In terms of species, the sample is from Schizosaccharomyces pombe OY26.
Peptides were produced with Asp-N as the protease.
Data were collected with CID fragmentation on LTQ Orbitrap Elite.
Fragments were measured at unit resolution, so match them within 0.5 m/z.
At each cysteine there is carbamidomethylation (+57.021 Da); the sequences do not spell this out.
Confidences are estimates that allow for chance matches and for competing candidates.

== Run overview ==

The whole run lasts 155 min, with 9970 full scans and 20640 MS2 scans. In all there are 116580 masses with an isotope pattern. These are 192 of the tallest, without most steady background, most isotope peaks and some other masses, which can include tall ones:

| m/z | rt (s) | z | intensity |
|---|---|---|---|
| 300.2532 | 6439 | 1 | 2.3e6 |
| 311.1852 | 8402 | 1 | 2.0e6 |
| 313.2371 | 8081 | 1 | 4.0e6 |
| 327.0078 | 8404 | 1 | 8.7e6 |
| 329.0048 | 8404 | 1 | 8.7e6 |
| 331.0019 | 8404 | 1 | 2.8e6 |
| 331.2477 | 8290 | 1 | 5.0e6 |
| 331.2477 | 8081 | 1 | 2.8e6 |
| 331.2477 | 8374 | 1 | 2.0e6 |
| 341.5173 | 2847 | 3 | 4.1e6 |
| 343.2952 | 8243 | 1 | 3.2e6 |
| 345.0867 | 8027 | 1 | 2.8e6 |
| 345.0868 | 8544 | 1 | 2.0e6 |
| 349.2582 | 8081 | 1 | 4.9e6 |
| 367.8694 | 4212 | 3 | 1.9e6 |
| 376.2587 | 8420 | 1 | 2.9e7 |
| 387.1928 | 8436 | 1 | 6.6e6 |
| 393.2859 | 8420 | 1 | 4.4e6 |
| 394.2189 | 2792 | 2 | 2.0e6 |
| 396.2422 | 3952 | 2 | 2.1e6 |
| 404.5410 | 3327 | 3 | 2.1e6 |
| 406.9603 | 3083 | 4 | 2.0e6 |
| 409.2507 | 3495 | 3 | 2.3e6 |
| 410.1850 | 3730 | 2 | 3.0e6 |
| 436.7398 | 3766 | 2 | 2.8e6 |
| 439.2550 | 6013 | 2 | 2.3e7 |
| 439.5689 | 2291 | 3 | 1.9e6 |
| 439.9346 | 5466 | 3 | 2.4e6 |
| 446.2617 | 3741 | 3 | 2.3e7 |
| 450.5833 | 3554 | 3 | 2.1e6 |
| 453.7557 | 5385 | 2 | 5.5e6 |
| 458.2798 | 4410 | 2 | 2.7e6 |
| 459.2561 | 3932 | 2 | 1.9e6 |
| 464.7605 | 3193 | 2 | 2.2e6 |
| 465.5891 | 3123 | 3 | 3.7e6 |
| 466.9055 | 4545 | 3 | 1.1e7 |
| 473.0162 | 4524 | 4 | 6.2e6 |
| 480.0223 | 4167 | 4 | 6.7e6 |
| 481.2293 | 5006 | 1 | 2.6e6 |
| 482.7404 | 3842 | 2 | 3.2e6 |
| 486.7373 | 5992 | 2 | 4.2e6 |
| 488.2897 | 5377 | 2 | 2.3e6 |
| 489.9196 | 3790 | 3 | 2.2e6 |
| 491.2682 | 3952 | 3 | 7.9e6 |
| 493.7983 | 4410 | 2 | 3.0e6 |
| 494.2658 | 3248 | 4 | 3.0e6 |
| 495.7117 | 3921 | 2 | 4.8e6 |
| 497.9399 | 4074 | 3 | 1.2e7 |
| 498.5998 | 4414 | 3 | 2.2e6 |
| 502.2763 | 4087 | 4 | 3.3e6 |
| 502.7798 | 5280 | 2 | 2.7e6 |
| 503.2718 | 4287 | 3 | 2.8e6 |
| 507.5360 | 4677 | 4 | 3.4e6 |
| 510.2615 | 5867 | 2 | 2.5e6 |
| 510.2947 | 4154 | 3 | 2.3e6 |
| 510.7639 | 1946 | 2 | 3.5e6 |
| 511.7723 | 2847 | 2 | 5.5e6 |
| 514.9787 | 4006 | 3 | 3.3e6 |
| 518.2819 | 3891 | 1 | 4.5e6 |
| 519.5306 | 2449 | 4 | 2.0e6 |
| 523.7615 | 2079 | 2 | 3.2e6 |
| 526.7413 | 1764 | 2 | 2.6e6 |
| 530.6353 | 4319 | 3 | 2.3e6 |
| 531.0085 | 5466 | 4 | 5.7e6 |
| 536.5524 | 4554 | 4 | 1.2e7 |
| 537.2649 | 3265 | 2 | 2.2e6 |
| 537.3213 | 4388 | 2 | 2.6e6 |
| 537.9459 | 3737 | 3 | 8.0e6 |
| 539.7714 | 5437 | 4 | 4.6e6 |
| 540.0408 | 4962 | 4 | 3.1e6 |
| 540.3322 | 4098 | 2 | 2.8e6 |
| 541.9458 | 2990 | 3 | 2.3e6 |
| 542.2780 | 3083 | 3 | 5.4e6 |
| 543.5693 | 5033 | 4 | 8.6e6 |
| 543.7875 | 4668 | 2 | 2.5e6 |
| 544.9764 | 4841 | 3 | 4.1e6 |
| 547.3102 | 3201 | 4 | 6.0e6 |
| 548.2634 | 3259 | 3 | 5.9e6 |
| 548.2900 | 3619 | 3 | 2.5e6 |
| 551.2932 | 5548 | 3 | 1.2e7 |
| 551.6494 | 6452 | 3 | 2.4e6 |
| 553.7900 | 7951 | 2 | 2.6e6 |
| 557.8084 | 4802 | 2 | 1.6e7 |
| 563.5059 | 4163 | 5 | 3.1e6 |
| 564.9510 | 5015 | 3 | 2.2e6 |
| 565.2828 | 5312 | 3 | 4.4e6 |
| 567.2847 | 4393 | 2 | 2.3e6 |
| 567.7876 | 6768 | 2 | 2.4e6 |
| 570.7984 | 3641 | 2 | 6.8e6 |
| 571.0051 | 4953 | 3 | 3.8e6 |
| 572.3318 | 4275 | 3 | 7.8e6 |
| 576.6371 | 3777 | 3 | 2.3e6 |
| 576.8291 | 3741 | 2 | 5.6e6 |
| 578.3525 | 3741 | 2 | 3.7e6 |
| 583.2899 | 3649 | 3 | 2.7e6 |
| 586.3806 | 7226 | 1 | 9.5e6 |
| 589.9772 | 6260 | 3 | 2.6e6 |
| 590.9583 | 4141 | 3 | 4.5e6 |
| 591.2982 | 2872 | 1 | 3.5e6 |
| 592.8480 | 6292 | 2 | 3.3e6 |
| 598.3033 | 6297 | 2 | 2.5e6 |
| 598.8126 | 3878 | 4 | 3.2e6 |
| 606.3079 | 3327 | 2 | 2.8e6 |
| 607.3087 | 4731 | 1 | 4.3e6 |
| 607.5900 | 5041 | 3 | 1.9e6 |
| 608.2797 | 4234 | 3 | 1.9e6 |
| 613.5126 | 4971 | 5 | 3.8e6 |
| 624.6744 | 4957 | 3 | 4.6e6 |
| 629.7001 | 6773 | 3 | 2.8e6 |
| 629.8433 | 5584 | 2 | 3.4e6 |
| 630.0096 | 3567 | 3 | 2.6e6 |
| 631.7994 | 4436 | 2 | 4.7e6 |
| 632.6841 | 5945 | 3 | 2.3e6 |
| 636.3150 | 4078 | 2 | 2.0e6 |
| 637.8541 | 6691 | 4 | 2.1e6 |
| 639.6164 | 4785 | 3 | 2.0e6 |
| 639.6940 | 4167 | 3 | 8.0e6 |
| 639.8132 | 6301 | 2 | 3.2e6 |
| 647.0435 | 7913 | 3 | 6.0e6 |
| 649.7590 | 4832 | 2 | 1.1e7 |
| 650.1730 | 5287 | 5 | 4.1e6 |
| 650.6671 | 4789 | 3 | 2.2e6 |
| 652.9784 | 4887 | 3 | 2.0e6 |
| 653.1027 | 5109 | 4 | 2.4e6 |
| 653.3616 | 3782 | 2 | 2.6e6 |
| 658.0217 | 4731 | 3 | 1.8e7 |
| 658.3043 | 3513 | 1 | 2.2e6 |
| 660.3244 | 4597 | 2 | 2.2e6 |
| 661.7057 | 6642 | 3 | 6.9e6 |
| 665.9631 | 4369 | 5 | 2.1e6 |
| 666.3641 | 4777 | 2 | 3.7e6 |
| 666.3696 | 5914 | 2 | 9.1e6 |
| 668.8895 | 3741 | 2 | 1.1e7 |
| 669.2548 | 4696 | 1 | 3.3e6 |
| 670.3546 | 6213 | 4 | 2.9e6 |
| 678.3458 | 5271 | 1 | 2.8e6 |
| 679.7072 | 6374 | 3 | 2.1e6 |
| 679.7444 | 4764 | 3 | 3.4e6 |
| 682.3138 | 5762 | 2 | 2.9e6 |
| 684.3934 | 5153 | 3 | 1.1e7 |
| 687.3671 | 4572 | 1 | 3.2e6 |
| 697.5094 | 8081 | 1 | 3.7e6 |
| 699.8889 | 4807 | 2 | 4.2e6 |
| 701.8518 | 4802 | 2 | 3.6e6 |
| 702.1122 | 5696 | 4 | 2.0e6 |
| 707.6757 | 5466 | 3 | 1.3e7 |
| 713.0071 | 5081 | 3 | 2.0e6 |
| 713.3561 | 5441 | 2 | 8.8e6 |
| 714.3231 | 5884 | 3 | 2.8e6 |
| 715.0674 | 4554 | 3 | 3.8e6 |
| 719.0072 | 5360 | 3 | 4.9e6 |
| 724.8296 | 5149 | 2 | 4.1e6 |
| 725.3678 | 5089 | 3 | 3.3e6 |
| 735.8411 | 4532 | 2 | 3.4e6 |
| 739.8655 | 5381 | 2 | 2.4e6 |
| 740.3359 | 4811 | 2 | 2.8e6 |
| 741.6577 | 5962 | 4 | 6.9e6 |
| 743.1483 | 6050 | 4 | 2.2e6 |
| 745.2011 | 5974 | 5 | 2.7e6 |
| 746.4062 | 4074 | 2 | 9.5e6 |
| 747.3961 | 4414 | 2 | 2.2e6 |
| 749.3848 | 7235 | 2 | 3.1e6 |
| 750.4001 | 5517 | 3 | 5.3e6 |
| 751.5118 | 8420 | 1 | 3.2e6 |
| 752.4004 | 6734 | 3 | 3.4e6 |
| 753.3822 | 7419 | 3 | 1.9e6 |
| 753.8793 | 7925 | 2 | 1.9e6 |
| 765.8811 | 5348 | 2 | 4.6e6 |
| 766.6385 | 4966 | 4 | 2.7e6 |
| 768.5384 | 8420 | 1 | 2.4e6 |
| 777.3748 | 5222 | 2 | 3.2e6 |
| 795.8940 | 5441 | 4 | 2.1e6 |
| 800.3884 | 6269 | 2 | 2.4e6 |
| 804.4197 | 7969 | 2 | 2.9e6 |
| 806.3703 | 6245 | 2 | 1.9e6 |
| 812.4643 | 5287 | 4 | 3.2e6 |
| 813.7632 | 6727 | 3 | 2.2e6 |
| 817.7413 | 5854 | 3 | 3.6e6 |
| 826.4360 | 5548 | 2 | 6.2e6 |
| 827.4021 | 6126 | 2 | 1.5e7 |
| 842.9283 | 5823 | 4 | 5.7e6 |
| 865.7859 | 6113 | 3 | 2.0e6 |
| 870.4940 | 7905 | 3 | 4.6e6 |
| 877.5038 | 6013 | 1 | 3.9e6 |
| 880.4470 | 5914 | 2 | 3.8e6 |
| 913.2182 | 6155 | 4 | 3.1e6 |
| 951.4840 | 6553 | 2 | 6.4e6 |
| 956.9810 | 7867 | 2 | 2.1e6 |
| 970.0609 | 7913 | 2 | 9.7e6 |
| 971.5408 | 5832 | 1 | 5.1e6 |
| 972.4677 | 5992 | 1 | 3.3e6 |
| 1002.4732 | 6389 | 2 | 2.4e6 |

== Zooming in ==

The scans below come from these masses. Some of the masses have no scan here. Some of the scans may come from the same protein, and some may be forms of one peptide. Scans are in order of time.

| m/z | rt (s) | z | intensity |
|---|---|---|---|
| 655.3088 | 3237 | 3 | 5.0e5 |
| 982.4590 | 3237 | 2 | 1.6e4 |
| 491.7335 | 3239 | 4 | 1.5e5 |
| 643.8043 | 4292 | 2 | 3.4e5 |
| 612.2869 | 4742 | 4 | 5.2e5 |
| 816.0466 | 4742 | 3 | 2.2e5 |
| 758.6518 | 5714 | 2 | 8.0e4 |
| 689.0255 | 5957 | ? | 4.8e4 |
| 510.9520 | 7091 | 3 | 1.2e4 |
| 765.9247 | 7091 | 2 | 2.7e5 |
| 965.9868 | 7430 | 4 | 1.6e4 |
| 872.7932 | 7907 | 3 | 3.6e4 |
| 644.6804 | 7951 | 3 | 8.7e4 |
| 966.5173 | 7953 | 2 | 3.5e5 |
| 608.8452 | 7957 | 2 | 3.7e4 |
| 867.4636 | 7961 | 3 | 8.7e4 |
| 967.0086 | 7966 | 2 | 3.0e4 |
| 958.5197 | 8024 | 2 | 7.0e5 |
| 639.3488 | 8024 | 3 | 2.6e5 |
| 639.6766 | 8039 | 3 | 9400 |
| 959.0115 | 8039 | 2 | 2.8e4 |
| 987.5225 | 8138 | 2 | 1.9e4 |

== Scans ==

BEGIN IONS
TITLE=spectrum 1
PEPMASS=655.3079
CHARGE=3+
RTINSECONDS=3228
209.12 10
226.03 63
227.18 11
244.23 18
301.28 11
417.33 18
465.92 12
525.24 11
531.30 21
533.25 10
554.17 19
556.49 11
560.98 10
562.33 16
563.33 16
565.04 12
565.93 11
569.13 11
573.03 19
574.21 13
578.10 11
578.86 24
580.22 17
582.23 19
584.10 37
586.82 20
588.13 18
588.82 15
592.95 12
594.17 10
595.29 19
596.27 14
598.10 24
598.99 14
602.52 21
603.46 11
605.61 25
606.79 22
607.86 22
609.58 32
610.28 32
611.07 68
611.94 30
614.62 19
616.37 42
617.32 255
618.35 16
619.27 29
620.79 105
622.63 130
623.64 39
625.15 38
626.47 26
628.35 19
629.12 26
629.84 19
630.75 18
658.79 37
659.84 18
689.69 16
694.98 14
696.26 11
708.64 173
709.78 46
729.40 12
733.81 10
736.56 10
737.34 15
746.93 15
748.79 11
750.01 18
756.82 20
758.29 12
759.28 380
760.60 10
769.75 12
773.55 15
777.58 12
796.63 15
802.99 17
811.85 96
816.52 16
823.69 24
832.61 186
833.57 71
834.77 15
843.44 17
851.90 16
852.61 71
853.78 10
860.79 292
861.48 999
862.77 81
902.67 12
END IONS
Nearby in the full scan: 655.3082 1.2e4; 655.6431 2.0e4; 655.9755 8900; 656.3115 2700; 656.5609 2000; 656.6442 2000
Candidates:
* DKGFTVCCYNRTTSRV | 0.99
From: 6-phosphogluconate dehydrogenase, decarboxylating (SPBC660.16, P78812)
Fragment matches: 226.03: b2-H2O, 531.30: b5-H2O, 578.86: y9++, 617.32: y15+++, 658.79: y10++, 708.64: y11++, 759.28: y12++, 832.61: y13++, 860.79: y14++

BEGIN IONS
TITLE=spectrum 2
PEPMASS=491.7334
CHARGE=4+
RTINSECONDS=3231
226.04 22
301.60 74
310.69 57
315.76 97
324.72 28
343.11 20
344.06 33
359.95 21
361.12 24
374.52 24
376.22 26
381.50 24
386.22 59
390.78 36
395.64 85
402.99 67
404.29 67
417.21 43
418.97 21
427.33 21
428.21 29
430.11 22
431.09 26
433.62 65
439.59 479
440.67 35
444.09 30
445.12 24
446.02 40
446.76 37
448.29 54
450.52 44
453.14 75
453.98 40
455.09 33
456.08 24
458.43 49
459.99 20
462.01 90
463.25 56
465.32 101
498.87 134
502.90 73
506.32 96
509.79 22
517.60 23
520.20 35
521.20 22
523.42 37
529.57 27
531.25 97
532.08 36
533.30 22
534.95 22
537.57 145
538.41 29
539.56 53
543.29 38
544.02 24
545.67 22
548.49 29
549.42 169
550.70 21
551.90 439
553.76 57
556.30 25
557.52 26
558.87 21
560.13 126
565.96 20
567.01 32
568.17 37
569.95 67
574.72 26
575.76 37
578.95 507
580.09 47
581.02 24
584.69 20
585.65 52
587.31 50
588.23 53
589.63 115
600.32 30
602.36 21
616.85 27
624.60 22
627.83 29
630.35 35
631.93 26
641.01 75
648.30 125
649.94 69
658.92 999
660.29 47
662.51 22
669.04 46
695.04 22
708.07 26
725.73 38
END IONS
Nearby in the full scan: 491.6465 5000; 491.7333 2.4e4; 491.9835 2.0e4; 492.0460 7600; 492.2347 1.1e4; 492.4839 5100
Candidates:
* DKGFTVCCYNRTTSRV | 0.99
From: 6-phosphogluconate dehydrogenase, decarboxylating (SPBC660.16, P78812)
Fragment matches: 439.59: y10+++, 448.29: b4, 498.87: y8++, 506.32: y12+++, 531.25: b5-H2O, 532.08: b5-H2O M+1, 549.42: b5, 578.95: y9++, 648.30: b6, 658.92: y10++

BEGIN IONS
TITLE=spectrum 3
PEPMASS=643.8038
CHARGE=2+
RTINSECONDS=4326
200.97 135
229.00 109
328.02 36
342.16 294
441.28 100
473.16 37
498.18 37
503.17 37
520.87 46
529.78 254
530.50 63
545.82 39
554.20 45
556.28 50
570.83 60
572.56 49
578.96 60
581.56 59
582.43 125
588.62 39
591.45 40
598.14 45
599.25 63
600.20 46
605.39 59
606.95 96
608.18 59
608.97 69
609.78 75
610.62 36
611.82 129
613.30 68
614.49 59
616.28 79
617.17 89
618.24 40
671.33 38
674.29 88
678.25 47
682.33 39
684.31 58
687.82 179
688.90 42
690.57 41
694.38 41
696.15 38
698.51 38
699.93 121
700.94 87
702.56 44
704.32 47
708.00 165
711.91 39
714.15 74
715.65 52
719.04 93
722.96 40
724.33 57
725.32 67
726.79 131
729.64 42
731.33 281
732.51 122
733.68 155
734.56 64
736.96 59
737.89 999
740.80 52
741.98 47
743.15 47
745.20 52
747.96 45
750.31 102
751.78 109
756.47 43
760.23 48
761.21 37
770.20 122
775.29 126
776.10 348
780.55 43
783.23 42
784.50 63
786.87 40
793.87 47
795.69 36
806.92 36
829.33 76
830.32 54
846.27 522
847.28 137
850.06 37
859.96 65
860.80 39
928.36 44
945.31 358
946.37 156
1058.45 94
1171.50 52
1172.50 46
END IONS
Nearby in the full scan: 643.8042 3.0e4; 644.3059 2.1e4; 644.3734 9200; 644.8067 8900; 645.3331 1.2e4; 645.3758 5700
Candidates:
* DIIVDGGNSHYP | 0.99
From: 6-phosphogluconate dehydrogenase, decarboxylating (SPBC660.16, P78812)
Fragment matches: 200.97: a2, 229.00: b2, 342.16: b3, 441.28: b4, 503.17: y4, 529.78: y10++, 556.28: b5, 599.25: y5-H2O, 613.30: b6, 617.17: y5, 618.24: y5 M+1, 674.29: y6, 731.33: y7, 732.51: y7 M+1, 846.27: y8, 847.28: y8 M+1, 928.36: y9-NH3, 945.31: y9, 946.37: y9 M+1, 1058.45: y10

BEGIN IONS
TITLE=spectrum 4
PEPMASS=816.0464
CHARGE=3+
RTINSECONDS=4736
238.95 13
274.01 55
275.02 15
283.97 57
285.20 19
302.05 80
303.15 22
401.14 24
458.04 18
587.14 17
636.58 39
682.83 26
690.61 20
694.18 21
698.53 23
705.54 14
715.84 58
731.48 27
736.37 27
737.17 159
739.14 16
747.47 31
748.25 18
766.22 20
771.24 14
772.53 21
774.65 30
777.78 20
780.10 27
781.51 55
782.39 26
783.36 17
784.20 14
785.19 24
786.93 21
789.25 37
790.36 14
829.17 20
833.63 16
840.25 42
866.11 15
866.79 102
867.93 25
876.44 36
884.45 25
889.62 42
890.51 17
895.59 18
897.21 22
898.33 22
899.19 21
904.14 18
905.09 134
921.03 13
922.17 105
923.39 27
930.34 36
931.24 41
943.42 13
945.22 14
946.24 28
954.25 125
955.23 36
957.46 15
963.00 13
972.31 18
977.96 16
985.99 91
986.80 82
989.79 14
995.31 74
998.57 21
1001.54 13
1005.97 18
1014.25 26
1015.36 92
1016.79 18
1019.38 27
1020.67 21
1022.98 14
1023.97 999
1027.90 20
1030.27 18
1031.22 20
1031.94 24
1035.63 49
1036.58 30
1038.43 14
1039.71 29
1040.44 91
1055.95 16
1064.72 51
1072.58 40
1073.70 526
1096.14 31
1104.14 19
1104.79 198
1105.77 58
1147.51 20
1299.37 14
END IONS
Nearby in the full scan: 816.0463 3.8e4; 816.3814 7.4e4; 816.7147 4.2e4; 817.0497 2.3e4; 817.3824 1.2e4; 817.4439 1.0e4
Candidates:
* DWVGEQGAGHYVKMVHNGIEYG | 0.99
From: 6-phosphogluconate dehydrogenase, decarboxylating (SPBC660.16, P78812)
Fragment matches: 302.05: b2, 401.14: b3, 737.17: b20+++, 780.10: b14++, 789.25: y7, 790.36: y7 M+1, 866.79: y16++, 985.99: y18-H2O++, 1015.36: y19-NH3++, 1023.97: y19++, 1040.44: b19++, 1104.79: b20++

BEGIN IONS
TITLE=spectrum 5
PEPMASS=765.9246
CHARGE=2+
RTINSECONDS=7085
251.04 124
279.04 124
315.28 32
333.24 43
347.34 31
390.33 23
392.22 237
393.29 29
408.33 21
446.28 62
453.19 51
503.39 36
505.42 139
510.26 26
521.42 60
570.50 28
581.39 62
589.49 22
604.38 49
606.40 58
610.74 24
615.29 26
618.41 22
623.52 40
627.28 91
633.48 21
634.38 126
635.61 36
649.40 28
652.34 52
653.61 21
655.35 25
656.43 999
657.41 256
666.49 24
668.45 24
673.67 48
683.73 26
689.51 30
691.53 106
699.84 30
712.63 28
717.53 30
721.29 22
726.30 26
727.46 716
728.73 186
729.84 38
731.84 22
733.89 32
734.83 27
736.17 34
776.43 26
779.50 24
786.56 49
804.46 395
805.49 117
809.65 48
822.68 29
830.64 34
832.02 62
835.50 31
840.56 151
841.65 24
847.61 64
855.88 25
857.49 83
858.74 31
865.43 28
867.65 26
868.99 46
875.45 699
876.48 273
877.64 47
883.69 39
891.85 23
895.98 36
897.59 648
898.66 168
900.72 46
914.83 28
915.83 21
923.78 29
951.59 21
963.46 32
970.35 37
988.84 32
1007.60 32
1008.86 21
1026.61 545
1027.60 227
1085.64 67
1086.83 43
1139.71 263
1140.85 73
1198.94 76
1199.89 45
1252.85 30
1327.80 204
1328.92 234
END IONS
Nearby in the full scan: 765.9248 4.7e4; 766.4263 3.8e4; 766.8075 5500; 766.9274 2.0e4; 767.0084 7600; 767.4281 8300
Candidates:
* DYLIEGLAPLLEKG | 0.99
From: 6-phosphogluconate dehydrogenase, decarboxylating (SPBC660.16, P78812)
Fragment matches: 251.04: a2, 279.04: b2, 315.28: y3-H2O, 333.24: y3, 392.22: b3, 393.29: b3 M+1, 446.28: y4, 505.42: b4, 606.40: a5, 627.28: y12++, 634.38: b5, 656.43: y6, 657.41: y6 M+1, 691.53: b6, 727.46: y7, 728.73: b13++, 776.43: a7, 804.46: b7, 805.49: b7 M+1, 840.56: y8, 841.65: y8 M+1, 857.49: b8-H2O, 875.45: b8, 876.48: b8 M+1, 897.59: y9, 898.66: y9 M+1, 1026.61: y10, 1027.60: y10 M+1, 1085.64: b10, 1086.83: b10 M+1, 1139.71: y11, 1140.85: y11 M+1, 1252.85: y12, 1327.80: b12

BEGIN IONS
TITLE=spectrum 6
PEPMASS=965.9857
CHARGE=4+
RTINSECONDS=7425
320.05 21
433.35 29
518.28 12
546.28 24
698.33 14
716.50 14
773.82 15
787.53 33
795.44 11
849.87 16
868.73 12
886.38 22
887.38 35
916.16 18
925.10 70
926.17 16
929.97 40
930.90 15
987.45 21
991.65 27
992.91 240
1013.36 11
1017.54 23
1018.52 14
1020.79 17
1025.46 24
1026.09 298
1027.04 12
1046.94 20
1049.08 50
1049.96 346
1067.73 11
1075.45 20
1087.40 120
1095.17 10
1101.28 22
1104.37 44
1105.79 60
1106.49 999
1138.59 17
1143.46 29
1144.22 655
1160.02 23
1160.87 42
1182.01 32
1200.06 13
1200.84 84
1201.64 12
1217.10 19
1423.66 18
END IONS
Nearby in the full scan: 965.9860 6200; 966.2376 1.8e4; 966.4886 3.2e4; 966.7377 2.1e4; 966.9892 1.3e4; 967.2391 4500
Candidates:
* DFGLIGLAVMGQNLILNGADKGFTVCCYNRTTSRV | 0.90
From: 6-phosphogluconate dehydrogenase, decarboxylating (SPBC660.16, P78812)
Fragment matches: 320.05: b3, 433.35: b4, 787.53: b8, 886.38: b9, 887.38: y23+++, 925.10: y15++, 929.97: y24+++, 992.91: y26+++, 1017.54: b10, 1018.52: b10 M+1, 1046.94: y18++, 1160.02: y20++

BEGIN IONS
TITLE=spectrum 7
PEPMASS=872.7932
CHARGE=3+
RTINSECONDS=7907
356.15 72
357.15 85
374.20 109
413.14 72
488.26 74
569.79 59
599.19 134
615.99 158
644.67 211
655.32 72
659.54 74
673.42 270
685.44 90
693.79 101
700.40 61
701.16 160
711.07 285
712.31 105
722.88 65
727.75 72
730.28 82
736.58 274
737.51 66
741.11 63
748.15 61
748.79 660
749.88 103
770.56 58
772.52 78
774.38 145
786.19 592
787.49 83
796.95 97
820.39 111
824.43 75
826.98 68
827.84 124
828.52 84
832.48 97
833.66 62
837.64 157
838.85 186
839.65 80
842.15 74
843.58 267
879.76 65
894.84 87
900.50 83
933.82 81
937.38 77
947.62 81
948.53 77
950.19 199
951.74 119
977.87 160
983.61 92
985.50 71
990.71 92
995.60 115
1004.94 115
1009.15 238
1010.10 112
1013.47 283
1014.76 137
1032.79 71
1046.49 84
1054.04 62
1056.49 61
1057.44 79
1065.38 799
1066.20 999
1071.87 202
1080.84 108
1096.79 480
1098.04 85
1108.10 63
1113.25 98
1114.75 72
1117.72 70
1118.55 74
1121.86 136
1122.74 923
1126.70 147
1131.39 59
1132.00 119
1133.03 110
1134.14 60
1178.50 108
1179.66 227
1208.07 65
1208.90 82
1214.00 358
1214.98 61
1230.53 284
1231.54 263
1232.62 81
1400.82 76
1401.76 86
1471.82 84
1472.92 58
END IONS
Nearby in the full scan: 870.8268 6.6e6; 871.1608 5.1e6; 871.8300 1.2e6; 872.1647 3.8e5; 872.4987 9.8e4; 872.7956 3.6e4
Candidates:
* [+42.0106]-SQKEVADFGLIGLAVM[+15.9949]GQNLILNGA | 0.99
From: 6-phosphogluconate dehydrogenase, decarboxylating (SPBC660.16, P78812)
Fragment matches: 356.15: y4-H2O, 357.15: y4-NH3, 374.20: y4, 615.99: b11++, 644.67: b12++, 685.44: b6, 701.16: b13++, 736.58: b14++, 786.19: b15++, 824.43: y8-H2O, 947.62: b8, 1009.15: b19++, 1046.49: y10, 1065.38: b20++, 1113.25: b21-H2O++, 1117.72: b10, 1178.50: b22++, 1230.53: b11, 1231.54: b11 M+1, 1400.82: b13, 1471.82: b14, 1472.92: b14 M+1

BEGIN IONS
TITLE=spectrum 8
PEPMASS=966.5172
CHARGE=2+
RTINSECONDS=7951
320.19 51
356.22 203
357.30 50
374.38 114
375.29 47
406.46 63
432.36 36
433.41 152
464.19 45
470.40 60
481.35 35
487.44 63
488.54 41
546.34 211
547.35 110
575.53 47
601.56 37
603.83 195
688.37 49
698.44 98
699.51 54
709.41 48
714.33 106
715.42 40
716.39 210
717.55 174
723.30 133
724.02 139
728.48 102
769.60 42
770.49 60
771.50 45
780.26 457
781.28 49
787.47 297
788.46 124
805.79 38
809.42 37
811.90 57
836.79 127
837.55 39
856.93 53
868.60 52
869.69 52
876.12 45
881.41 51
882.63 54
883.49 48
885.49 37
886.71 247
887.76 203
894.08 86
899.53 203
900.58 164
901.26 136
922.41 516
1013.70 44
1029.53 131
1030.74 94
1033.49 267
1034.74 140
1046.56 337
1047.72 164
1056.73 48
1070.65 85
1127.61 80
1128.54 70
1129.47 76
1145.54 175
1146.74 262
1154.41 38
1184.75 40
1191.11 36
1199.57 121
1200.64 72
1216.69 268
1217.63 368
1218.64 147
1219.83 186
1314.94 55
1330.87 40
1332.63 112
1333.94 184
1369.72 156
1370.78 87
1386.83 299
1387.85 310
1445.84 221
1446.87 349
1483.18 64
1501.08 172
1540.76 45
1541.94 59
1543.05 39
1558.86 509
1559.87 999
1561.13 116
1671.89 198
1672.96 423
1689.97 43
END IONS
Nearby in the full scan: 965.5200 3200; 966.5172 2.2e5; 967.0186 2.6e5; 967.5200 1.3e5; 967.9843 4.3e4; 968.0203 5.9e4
Compared with scan 7, this peptide measures about 684.34 Da lighter. Shared peaks include that scan's y4 and y10. Moved by the same mass: that scan's b11 to 546.34 (b5 here), b13 to 716.39 (b7 here), b14 to 787.47 (b8 here).
Candidates:
* DFGLIGLAVM[+15.9949]GQNLILNGA | 0.99
From: 6-phosphogluconate dehydrogenase, decarboxylating (SPBC660.16, P78812)
Fragment matches: 320.19: b3, 356.22: y4-H2O, 374.38: y4, 487.44: y5, 546.34: b5, 688.37: a7, 698.44: b7-H2O, 699.51: b7-H2O M+1, 714.33: y7, 715.42: y7 M+1, 716.39: b7, 769.60: b8-H2O, 770.49: b8-NH3, 787.47: b8, 788.46: b8 M+1, 868.60: b9-H2O, 899.53: y9, 1029.53: y10-NH3, 1033.49: b10, 1046.56: y10, 1047.72: y10 M+1, 1127.61: y11-H2O, 1145.54: y11, 1199.57: y12-NH3, 1216.69: y12, 1332.63: b13, 1369.72: y14-NH3, 1370.78: y14-NH3 M+1, 1386.83: y14, 1387.85: y14 M+1, 1445.84: b14, 1540.76: b15-H2O, 1541.94: b15-NH3, 1543.05: b15-NH3 M+1, 1558.86: b15, 1671.89: b16

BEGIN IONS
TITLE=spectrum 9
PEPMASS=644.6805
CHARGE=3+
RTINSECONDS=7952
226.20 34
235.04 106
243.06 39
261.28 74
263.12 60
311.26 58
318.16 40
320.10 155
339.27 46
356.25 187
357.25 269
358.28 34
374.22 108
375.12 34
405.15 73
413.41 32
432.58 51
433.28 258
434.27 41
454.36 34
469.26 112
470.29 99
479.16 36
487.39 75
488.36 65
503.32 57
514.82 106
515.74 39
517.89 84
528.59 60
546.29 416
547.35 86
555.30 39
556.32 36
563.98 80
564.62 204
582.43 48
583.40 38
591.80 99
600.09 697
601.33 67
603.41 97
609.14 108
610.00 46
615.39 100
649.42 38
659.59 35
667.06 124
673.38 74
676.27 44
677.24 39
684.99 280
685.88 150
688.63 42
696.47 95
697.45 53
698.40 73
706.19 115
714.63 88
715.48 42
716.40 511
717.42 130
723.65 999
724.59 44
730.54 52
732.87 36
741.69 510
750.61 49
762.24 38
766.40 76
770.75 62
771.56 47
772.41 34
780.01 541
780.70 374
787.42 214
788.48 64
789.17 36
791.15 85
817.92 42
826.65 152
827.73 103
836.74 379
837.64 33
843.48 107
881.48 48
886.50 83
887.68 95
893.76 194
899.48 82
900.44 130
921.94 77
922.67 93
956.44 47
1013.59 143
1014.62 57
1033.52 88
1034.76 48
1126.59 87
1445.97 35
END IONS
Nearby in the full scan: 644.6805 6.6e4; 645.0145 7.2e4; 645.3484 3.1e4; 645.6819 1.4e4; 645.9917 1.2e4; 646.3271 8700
The same neutral mass as scan 8, in a different charge state and at about the same time. The peaks in common include scan 8's b3, b5, b7, b8, b10, y4, y5 and y9.
Candidates:
* DFGLIGLAVM[+15.9949]GQNLILNGA | 0.99
From: 6-phosphogluconate dehydrogenase, decarboxylating (SPBC660.16, P78812)
Fragment matches: 235.04: a2, 243.06: y3-H2O, 263.12: b2, 320.10: b3, 356.25: y4-H2O, 357.25: y4-NH3, 358.28: y4-NH3 M+1, 374.22: y4, 375.12: y4 M+1, 433.28: b4, 434.27: b4 M+1, 469.26: y5-H2O, 487.39: y5, 546.29: b5, 547.35: b5 M+1, 582.43: y6-H2O, 603.41: b6, 667.06: b13++, 696.47: y7-H2O, 698.40: b7-H2O, 716.40: b7, 717.42: b7 M+1, 723.65: b14++, 780.01: b15++, 787.42: b8, 788.48: b8 M+1, 836.74: b16++, 886.50: b9, 893.76: b17++, 899.48: y9, 921.94: b18++, 1033.52: b10

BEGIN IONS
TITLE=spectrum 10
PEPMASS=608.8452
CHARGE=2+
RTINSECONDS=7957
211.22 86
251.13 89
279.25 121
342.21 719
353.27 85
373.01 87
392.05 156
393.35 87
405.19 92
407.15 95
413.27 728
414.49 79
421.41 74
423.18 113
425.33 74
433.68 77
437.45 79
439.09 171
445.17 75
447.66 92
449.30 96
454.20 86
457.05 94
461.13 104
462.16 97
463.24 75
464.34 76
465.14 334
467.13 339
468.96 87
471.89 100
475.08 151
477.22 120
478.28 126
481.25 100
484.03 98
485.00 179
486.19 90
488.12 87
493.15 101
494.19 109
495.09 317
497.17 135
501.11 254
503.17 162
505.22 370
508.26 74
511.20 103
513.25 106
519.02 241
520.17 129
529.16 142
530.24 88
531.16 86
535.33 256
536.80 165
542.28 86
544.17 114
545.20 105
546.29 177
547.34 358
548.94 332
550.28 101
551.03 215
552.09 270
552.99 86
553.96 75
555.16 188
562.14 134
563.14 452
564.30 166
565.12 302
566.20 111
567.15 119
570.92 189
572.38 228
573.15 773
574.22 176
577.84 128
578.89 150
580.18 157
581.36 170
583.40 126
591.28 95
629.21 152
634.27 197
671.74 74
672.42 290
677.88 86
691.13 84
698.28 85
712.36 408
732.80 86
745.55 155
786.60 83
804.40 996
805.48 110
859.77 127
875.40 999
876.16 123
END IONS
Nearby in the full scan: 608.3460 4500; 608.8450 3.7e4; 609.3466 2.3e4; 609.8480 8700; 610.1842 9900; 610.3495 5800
Relative to scan 5, this peptide measures about 314.16 Da lighter. The peaks in common include that scan's b3, b4, b5, b7 and b8. Shifted by that mass: scan 5's y6 to 342.21 (y3 here), y7 to 413.27 (y4 here), y9 to 583.40 (y6 here), y10 to 712.36 (y7 here).
Candidates:
* DYLIEGLAPLL | 0.99
From: 6-phosphogluconate dehydrogenase, decarboxylating (SPBC660.16, P78812)
Fragment matches: 251.13: a2, 342.21: y3, 392.05: b3, 413.27: y4, 477.22: a4, 505.22: b4, 508.26: y5-H2O, 583.40: y6, 634.27: b5, 712.36: y7, 804.40: b7, 805.48: b7 M+1, 875.40: b8

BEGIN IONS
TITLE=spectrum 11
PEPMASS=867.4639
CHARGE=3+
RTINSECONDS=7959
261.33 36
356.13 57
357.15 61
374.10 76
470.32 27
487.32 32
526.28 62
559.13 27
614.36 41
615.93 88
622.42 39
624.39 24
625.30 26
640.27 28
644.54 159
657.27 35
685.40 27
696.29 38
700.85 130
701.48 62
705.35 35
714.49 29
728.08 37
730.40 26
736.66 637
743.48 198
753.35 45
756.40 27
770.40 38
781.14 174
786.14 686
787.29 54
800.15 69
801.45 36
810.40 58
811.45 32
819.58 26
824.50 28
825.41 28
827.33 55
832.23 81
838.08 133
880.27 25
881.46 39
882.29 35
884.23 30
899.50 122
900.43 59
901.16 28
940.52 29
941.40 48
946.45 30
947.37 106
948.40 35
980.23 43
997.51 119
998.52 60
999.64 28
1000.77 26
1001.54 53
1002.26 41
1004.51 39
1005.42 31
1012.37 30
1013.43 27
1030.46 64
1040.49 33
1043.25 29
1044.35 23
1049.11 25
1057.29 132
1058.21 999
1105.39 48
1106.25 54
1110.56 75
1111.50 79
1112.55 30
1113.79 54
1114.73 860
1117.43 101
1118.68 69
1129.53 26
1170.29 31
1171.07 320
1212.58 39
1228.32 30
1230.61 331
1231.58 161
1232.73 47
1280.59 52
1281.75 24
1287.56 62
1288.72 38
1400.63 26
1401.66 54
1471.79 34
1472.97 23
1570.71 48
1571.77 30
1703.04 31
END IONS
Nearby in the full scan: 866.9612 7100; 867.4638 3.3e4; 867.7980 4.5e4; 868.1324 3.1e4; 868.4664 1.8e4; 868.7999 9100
Against scan 7, this peptide measures about 15.99 Da lighter. Recurring here: that scan's b11++, b12++, b13, b13++, b14, b14++, b15++ and y4. Shifted by that mass, divided by the ion's charge: that scan's b20++ to 1057.29, y10 to 1030.46.
Candidates:
* [+42.0106]-SQKEVADFGLIGLAVMGQNLILNGA | 0.99
From: 6-phosphogluconate dehydrogenase, decarboxylating (SPBC660.16, P78812)
Fragment matches: 356.13: y4-H2O, 357.15: y4-NH3, 374.10: y4, 487.32: y5, 614.36: b5, 615.93: b11++, 644.54: b12++, 685.40: b6, 696.29: y7-H2O, 700.85: b13++, 714.49: y7, 736.66: b14++, 786.14: b15++, 825.41: y8-NH3, 881.46: y9-H2O, 899.50: y9, 900.43: y9 M+1, 947.37: b8, 948.40: b8 M+1, 1004.51: b9, 1005.42: b9 M+1, 1030.46: y10, 1057.29: b20++, 1111.50: y11-H2O, 1117.43: b10, 1129.53: y11, 1171.07: b22++, 1212.58: b11-H2O, 1230.61: b11, 1231.58: b11 M+1, 1287.56: b12, 1288.72: b12 M+1, 1400.63: b13, 1471.79: b14, 1472.97: b14 M+1, 1570.71: b15, 1571.77: b15 M+1

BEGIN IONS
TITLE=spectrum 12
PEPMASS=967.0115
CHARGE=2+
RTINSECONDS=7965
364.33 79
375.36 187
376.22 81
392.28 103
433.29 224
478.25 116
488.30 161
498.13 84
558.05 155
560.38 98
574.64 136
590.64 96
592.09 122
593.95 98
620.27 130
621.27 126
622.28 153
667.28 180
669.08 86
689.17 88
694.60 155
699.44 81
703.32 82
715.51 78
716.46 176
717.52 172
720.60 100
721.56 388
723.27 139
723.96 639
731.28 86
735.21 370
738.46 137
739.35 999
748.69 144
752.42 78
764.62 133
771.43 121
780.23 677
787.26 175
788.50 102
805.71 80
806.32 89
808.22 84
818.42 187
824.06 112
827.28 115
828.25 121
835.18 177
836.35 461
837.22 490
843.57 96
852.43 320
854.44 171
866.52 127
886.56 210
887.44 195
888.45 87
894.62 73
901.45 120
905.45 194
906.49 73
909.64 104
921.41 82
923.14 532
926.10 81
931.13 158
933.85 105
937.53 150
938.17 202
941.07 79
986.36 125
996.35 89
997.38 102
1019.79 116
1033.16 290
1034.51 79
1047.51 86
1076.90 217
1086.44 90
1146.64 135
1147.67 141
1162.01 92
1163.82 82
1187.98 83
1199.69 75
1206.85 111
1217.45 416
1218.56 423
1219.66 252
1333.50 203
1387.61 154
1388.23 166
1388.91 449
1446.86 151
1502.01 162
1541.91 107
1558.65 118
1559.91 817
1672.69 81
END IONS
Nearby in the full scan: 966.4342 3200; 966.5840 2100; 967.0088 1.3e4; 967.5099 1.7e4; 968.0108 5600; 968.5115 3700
Relative to scan 9, this peptide measures about 0.99 Da heavier. Shared peaks include scan 9's b4, b7, b8 and b9.
Candidates:
* DFGLIGLAVM[+15.9949]GQN[+0.9840]LILNGA | 0.75
* DFGLIGLAVM[+15.9949]GQ[+0.9840]NLILNGA | 0.20
From: 6-phosphogluconate dehydrogenase, decarboxylating (SPBC660.16, P78812)
Fragment matches for the first candidate: 433.29: b4, 715.51: y7, 716.46: b7, 787.26: b8, 843.57: y8, 886.56: b9, 1047.51: y10, 1146.64: y11, 1199.69: y12-H2O, 1217.45: y12, 1218.56: b12, 1219.66: b12 M+1, 1333.50: b13, 1387.61: y14, 1446.86: b14, 1559.91: b15, 1672.69: b16

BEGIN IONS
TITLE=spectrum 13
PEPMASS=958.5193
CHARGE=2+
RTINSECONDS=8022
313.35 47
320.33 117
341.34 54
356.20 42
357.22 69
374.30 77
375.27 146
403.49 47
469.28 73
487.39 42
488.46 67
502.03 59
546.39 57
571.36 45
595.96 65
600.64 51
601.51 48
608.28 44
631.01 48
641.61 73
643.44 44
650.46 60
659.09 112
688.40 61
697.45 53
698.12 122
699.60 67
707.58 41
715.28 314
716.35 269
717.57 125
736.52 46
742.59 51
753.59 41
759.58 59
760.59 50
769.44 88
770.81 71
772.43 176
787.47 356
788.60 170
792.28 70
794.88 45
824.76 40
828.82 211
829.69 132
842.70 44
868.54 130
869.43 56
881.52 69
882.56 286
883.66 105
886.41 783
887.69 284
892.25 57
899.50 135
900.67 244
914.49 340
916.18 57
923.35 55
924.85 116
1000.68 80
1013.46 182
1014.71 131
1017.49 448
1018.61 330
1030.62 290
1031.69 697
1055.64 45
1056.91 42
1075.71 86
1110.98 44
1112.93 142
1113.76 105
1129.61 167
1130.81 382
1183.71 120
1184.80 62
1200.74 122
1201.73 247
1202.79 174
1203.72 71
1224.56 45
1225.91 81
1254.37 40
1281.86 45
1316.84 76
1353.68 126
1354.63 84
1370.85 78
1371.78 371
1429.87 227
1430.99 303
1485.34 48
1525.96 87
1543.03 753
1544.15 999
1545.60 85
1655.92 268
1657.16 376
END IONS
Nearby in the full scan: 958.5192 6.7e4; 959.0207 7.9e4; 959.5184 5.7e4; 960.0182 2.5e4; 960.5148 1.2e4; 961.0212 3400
Relative to scan 9, this peptide measures about 16.00 Da lighter. Shared peaks include scan 9's b3, b5, b8, b9, y4, y5 and y9. Shifted by that mass: scan 9's b10 to 1017.49.
Candidates:
* DFGLIGLAVMGQNLILNGA | 0.99
From: 6-phosphogluconate dehydrogenase, decarboxylating (SPBC660.16, P78812)
Fragment matches: 320.33: b3, 356.20: y4-H2O, 357.22: y4-NH3, 374.30: y4, 469.28: y5-H2O, 487.39: y5, 546.39: b5, 688.40: a7, 697.45: y7-NH3, 759.58: a8, 769.44: b8-H2O, 787.47: b8, 788.60: b8 M+1, 842.70: y8, 868.54: b9-H2O, 869.43: b9-H2O M+1, 881.52: y9-H2O, 882.56: y9-NH3, 883.66: y9-NH3 M+1, 886.41: b9, 899.50: y9, 1013.46: y10-NH3, 1017.49: b10, 1018.61: b10 M+1, 1030.62: y10, 1129.61: y11, 1183.71: y12-NH3, 1184.80: y12-NH3 M+1, 1200.74: y12, 1316.84: b13, 1353.68: y14-NH3, 1354.63: y14-NH3 M+1, 1370.85: y14, 1429.87: b14, 1525.96: b15-NH3, 1543.03: b15, 1655.92: b16

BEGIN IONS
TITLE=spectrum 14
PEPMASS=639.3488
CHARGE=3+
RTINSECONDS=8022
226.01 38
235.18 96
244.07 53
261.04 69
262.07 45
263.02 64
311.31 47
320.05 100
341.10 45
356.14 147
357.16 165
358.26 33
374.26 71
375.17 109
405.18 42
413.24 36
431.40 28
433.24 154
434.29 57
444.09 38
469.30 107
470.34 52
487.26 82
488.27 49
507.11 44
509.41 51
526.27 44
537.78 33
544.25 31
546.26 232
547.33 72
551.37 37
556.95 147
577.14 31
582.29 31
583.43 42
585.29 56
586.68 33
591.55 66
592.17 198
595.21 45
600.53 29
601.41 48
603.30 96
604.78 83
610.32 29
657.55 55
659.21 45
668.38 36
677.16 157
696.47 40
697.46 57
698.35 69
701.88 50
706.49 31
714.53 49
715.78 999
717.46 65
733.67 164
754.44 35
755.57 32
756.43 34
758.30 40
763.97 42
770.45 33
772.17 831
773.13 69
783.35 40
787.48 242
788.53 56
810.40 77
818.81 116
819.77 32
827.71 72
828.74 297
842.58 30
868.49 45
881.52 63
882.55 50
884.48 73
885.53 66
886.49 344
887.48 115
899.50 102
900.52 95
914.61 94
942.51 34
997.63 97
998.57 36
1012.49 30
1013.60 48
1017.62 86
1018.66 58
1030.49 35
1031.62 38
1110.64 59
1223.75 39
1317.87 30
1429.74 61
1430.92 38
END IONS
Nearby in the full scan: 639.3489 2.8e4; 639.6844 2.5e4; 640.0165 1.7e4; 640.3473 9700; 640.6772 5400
Same neutral mass as scan 13, at another charge and at about the same time. Shared peaks include that scan's b9, b10, b14, y4, y5, y8, y9 and y10.
Candidates:
* DFGLIGLAVMGQNLILNGA | 0.99
From: 6-phosphogluconate dehydrogenase, decarboxylating (SPBC660.16, P78812)
Fragment matches: 235.18: a2, 244.07: y3-NH3, 261.04: y3, 263.02: b2, 320.05: b3, 356.14: y4-H2O, 357.16: y4-NH3, 358.26: y4-NH3 M+1, 374.26: y4, 433.24: b4, 434.29: b4 M+1, 469.30: y5-H2O, 487.26: y5, 537.78: b11++, 546.26: b5, 547.33: b5 M+1, 585.29: b6-H2O, 603.30: b6, 698.35: b7-H2O, 714.53: y7, 715.78: b14++, 772.17: b15++, 787.48: b8, 788.53: b8 M+1, 828.74: b16++, 842.58: y8, 868.49: b9-H2O, 886.49: b9, 887.48: b9 M+1, 899.50: y9, 1017.62: b10, 1018.66: b10 M+1, 1030.49: y10, 1429.74: b14, 1430.92: b14 M+1

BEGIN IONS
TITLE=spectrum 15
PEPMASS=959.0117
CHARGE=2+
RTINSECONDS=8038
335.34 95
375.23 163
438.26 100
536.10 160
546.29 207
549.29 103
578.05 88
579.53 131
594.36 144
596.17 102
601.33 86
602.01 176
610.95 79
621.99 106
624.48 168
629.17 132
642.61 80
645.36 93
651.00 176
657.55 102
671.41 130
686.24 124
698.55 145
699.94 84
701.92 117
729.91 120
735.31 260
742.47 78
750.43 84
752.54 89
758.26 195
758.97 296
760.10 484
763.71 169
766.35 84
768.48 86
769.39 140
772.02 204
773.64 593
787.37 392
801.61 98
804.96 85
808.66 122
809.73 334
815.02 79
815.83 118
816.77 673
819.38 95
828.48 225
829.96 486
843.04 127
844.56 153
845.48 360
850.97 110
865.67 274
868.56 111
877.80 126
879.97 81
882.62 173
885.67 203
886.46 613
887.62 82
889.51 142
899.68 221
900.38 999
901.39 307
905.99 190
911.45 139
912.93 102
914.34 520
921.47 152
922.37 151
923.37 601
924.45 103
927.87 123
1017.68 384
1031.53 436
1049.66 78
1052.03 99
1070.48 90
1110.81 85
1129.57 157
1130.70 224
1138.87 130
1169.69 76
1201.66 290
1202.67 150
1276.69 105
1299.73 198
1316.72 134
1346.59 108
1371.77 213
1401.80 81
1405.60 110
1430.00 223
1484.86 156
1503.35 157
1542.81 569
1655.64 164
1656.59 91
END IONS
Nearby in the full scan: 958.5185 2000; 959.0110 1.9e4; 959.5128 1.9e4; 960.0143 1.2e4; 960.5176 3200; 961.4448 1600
Relative to scan 14, the neutral mass is about 0.98 Da heavier. Shared peaks include that scan's b5, b8, b9 and b10.
Candidates:
* DFGLIGLAVMGQNLILN[+0.9840]GA | 0.95
From: 6-phosphogluconate dehydrogenase, decarboxylating (SPBC660.16, P78812)
Fragment matches: 375.23: y4, 546.29: b5, 601.33: y6, 769.39: b8-H2O, 787.37: b8, 868.56: b9-H2O, 886.46: b9, 887.62: b9 M+1, 900.38: y9, 901.39: y9 M+1, 1017.68: b10, 1031.53: y10, 1130.70: y11, 1201.66: y12, 1299.73: b13-NH3, 1316.72: b13, 1371.77: y14, 1484.86: y15, 1542.81: b15

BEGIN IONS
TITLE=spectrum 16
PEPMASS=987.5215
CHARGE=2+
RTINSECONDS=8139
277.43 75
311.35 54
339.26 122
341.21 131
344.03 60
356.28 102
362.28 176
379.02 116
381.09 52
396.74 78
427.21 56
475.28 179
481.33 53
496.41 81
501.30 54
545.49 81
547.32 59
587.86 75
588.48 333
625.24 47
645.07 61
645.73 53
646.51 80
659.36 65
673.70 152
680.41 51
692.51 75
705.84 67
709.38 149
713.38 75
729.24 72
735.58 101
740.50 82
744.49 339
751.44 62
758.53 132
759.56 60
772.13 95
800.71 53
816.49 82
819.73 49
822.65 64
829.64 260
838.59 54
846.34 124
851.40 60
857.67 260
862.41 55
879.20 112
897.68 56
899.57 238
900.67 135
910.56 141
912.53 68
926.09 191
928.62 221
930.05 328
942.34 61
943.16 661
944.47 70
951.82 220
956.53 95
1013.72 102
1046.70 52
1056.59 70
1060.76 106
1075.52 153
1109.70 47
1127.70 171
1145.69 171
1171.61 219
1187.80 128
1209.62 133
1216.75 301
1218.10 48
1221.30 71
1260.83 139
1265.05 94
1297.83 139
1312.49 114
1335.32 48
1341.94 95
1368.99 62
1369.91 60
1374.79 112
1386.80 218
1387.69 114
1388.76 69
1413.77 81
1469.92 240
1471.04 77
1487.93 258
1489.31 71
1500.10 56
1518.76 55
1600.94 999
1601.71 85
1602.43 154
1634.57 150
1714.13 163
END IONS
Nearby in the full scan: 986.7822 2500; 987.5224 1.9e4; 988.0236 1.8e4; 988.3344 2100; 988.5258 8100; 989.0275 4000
Relative to scan 8, this peptide measures about 42.01 Da heavier. The peaks in common include scan 8's y9, y10, y11, y12 and y14. Shifted by that mass: that scan's b3 to 362.28, b5 to 588.48, b7 to 758.53, b8 to 829.64, b10 to 1075.52.
Candidates:
* [+42.0106]-DFGLIGLAVM[+15.9949]GQNLILNGA | 0.90
From: 6-phosphogluconate dehydrogenase, decarboxylating (SPBC660.16, P78812)
Fragment matches: 356.28: y4-H2O, 362.28: b3, 475.28: b4, 588.48: b5, 740.50: b7-H2O, 758.53: b7, 759.56: b7 M+1, 829.64: b8, 899.57: y9, 900.67: y9 M+1, 910.56: b9-H2O, 928.62: b9, 1046.70: y10, 1075.52: b10, 1127.70: y11-H2O, 1145.69: y11, 1216.75: y12, 1260.83: b12, 1374.79: b13, 1386.80: y14, 1387.69: y14 M+1, 1469.92: b14-H2O, 1471.04: b14-H2O M+1, 1487.93: b14, 1600.94: b15, 1714.13: b16

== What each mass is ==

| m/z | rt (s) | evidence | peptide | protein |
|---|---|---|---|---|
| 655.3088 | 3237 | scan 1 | DKGFTVCCYNRTTSRV | SPBC660.16 |
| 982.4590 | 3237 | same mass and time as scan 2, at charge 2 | DKGFTVCCYNRTTSRV | SPBC660.16 |
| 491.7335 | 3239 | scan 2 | DKGFTVCCYNRTTSRV | SPBC660.16 |
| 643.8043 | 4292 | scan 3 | DIIVDGGNSHYP | SPBC660.16 |
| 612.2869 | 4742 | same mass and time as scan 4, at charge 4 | DWVGEQGAGHYVKMVHNGIEYG | SPBC660.16 |
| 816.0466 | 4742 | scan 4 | DWVGEQGAGHYVKMVHNGIEYG | SPBC660.16 |
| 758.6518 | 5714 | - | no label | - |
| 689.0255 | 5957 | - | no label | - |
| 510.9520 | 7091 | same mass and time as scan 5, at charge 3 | DYLIEGLAPLLEKG | SPBC660.16 |
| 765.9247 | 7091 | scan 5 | DYLIEGLAPLLEKG | SPBC660.16 |
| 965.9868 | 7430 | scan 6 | DFGLIGLAVMGQNLILNGADKGFTVCCYNRTTSRV | SPBC660.16 |
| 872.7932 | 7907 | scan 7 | [+42.0106]-SQKEVADFGLIGLAVM[+15.9949]GQNLILNGA | SPBC660.16 |
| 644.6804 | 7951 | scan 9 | DFGLIGLAVM[+15.9949]GQNLILNGA | SPBC660.16 |
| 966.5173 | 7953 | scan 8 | DFGLIGLAVM[+15.9949]GQNLILNGA | SPBC660.16 |
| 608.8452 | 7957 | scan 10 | DYLIEGLAPLL | SPBC660.16 |
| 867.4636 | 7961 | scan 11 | [+42.0106]-SQKEVADFGLIGLAVMGQNLILNGA | SPBC660.16 |
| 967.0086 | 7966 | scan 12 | DFGLIGLAVM[+15.9949]GQN[+0.9840]LILNGA (site uncertain) | SPBC660.16 |
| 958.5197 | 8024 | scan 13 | DFGLIGLAVMGQNLILNGA | SPBC660.16 |
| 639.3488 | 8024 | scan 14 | DFGLIGLAVMGQNLILNGA | SPBC660.16 |
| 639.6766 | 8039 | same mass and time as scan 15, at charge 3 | DFGLIGLAVMGQNLILN[+0.9840]GA | SPBC660.16 |
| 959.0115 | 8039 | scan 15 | DFGLIGLAVMGQNLILN[+0.9840]GA | SPBC660.16 |
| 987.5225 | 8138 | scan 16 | [+42.0106]-DFGLIGLAVM[+15.9949]GQNLILNGA | SPBC660.16 |

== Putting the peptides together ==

- Scans 1, 2, 3, 4, 5, 6, 7, 8, 9, 10, 11, 12, 13, 14, 15 and 16: 8 peptides of 6-phosphogluconate dehydrogenase, decarboxylating (SPBC660.16, P78812). These scans cover residues 2-42, 85-110 and 175-196 of its 492 residues.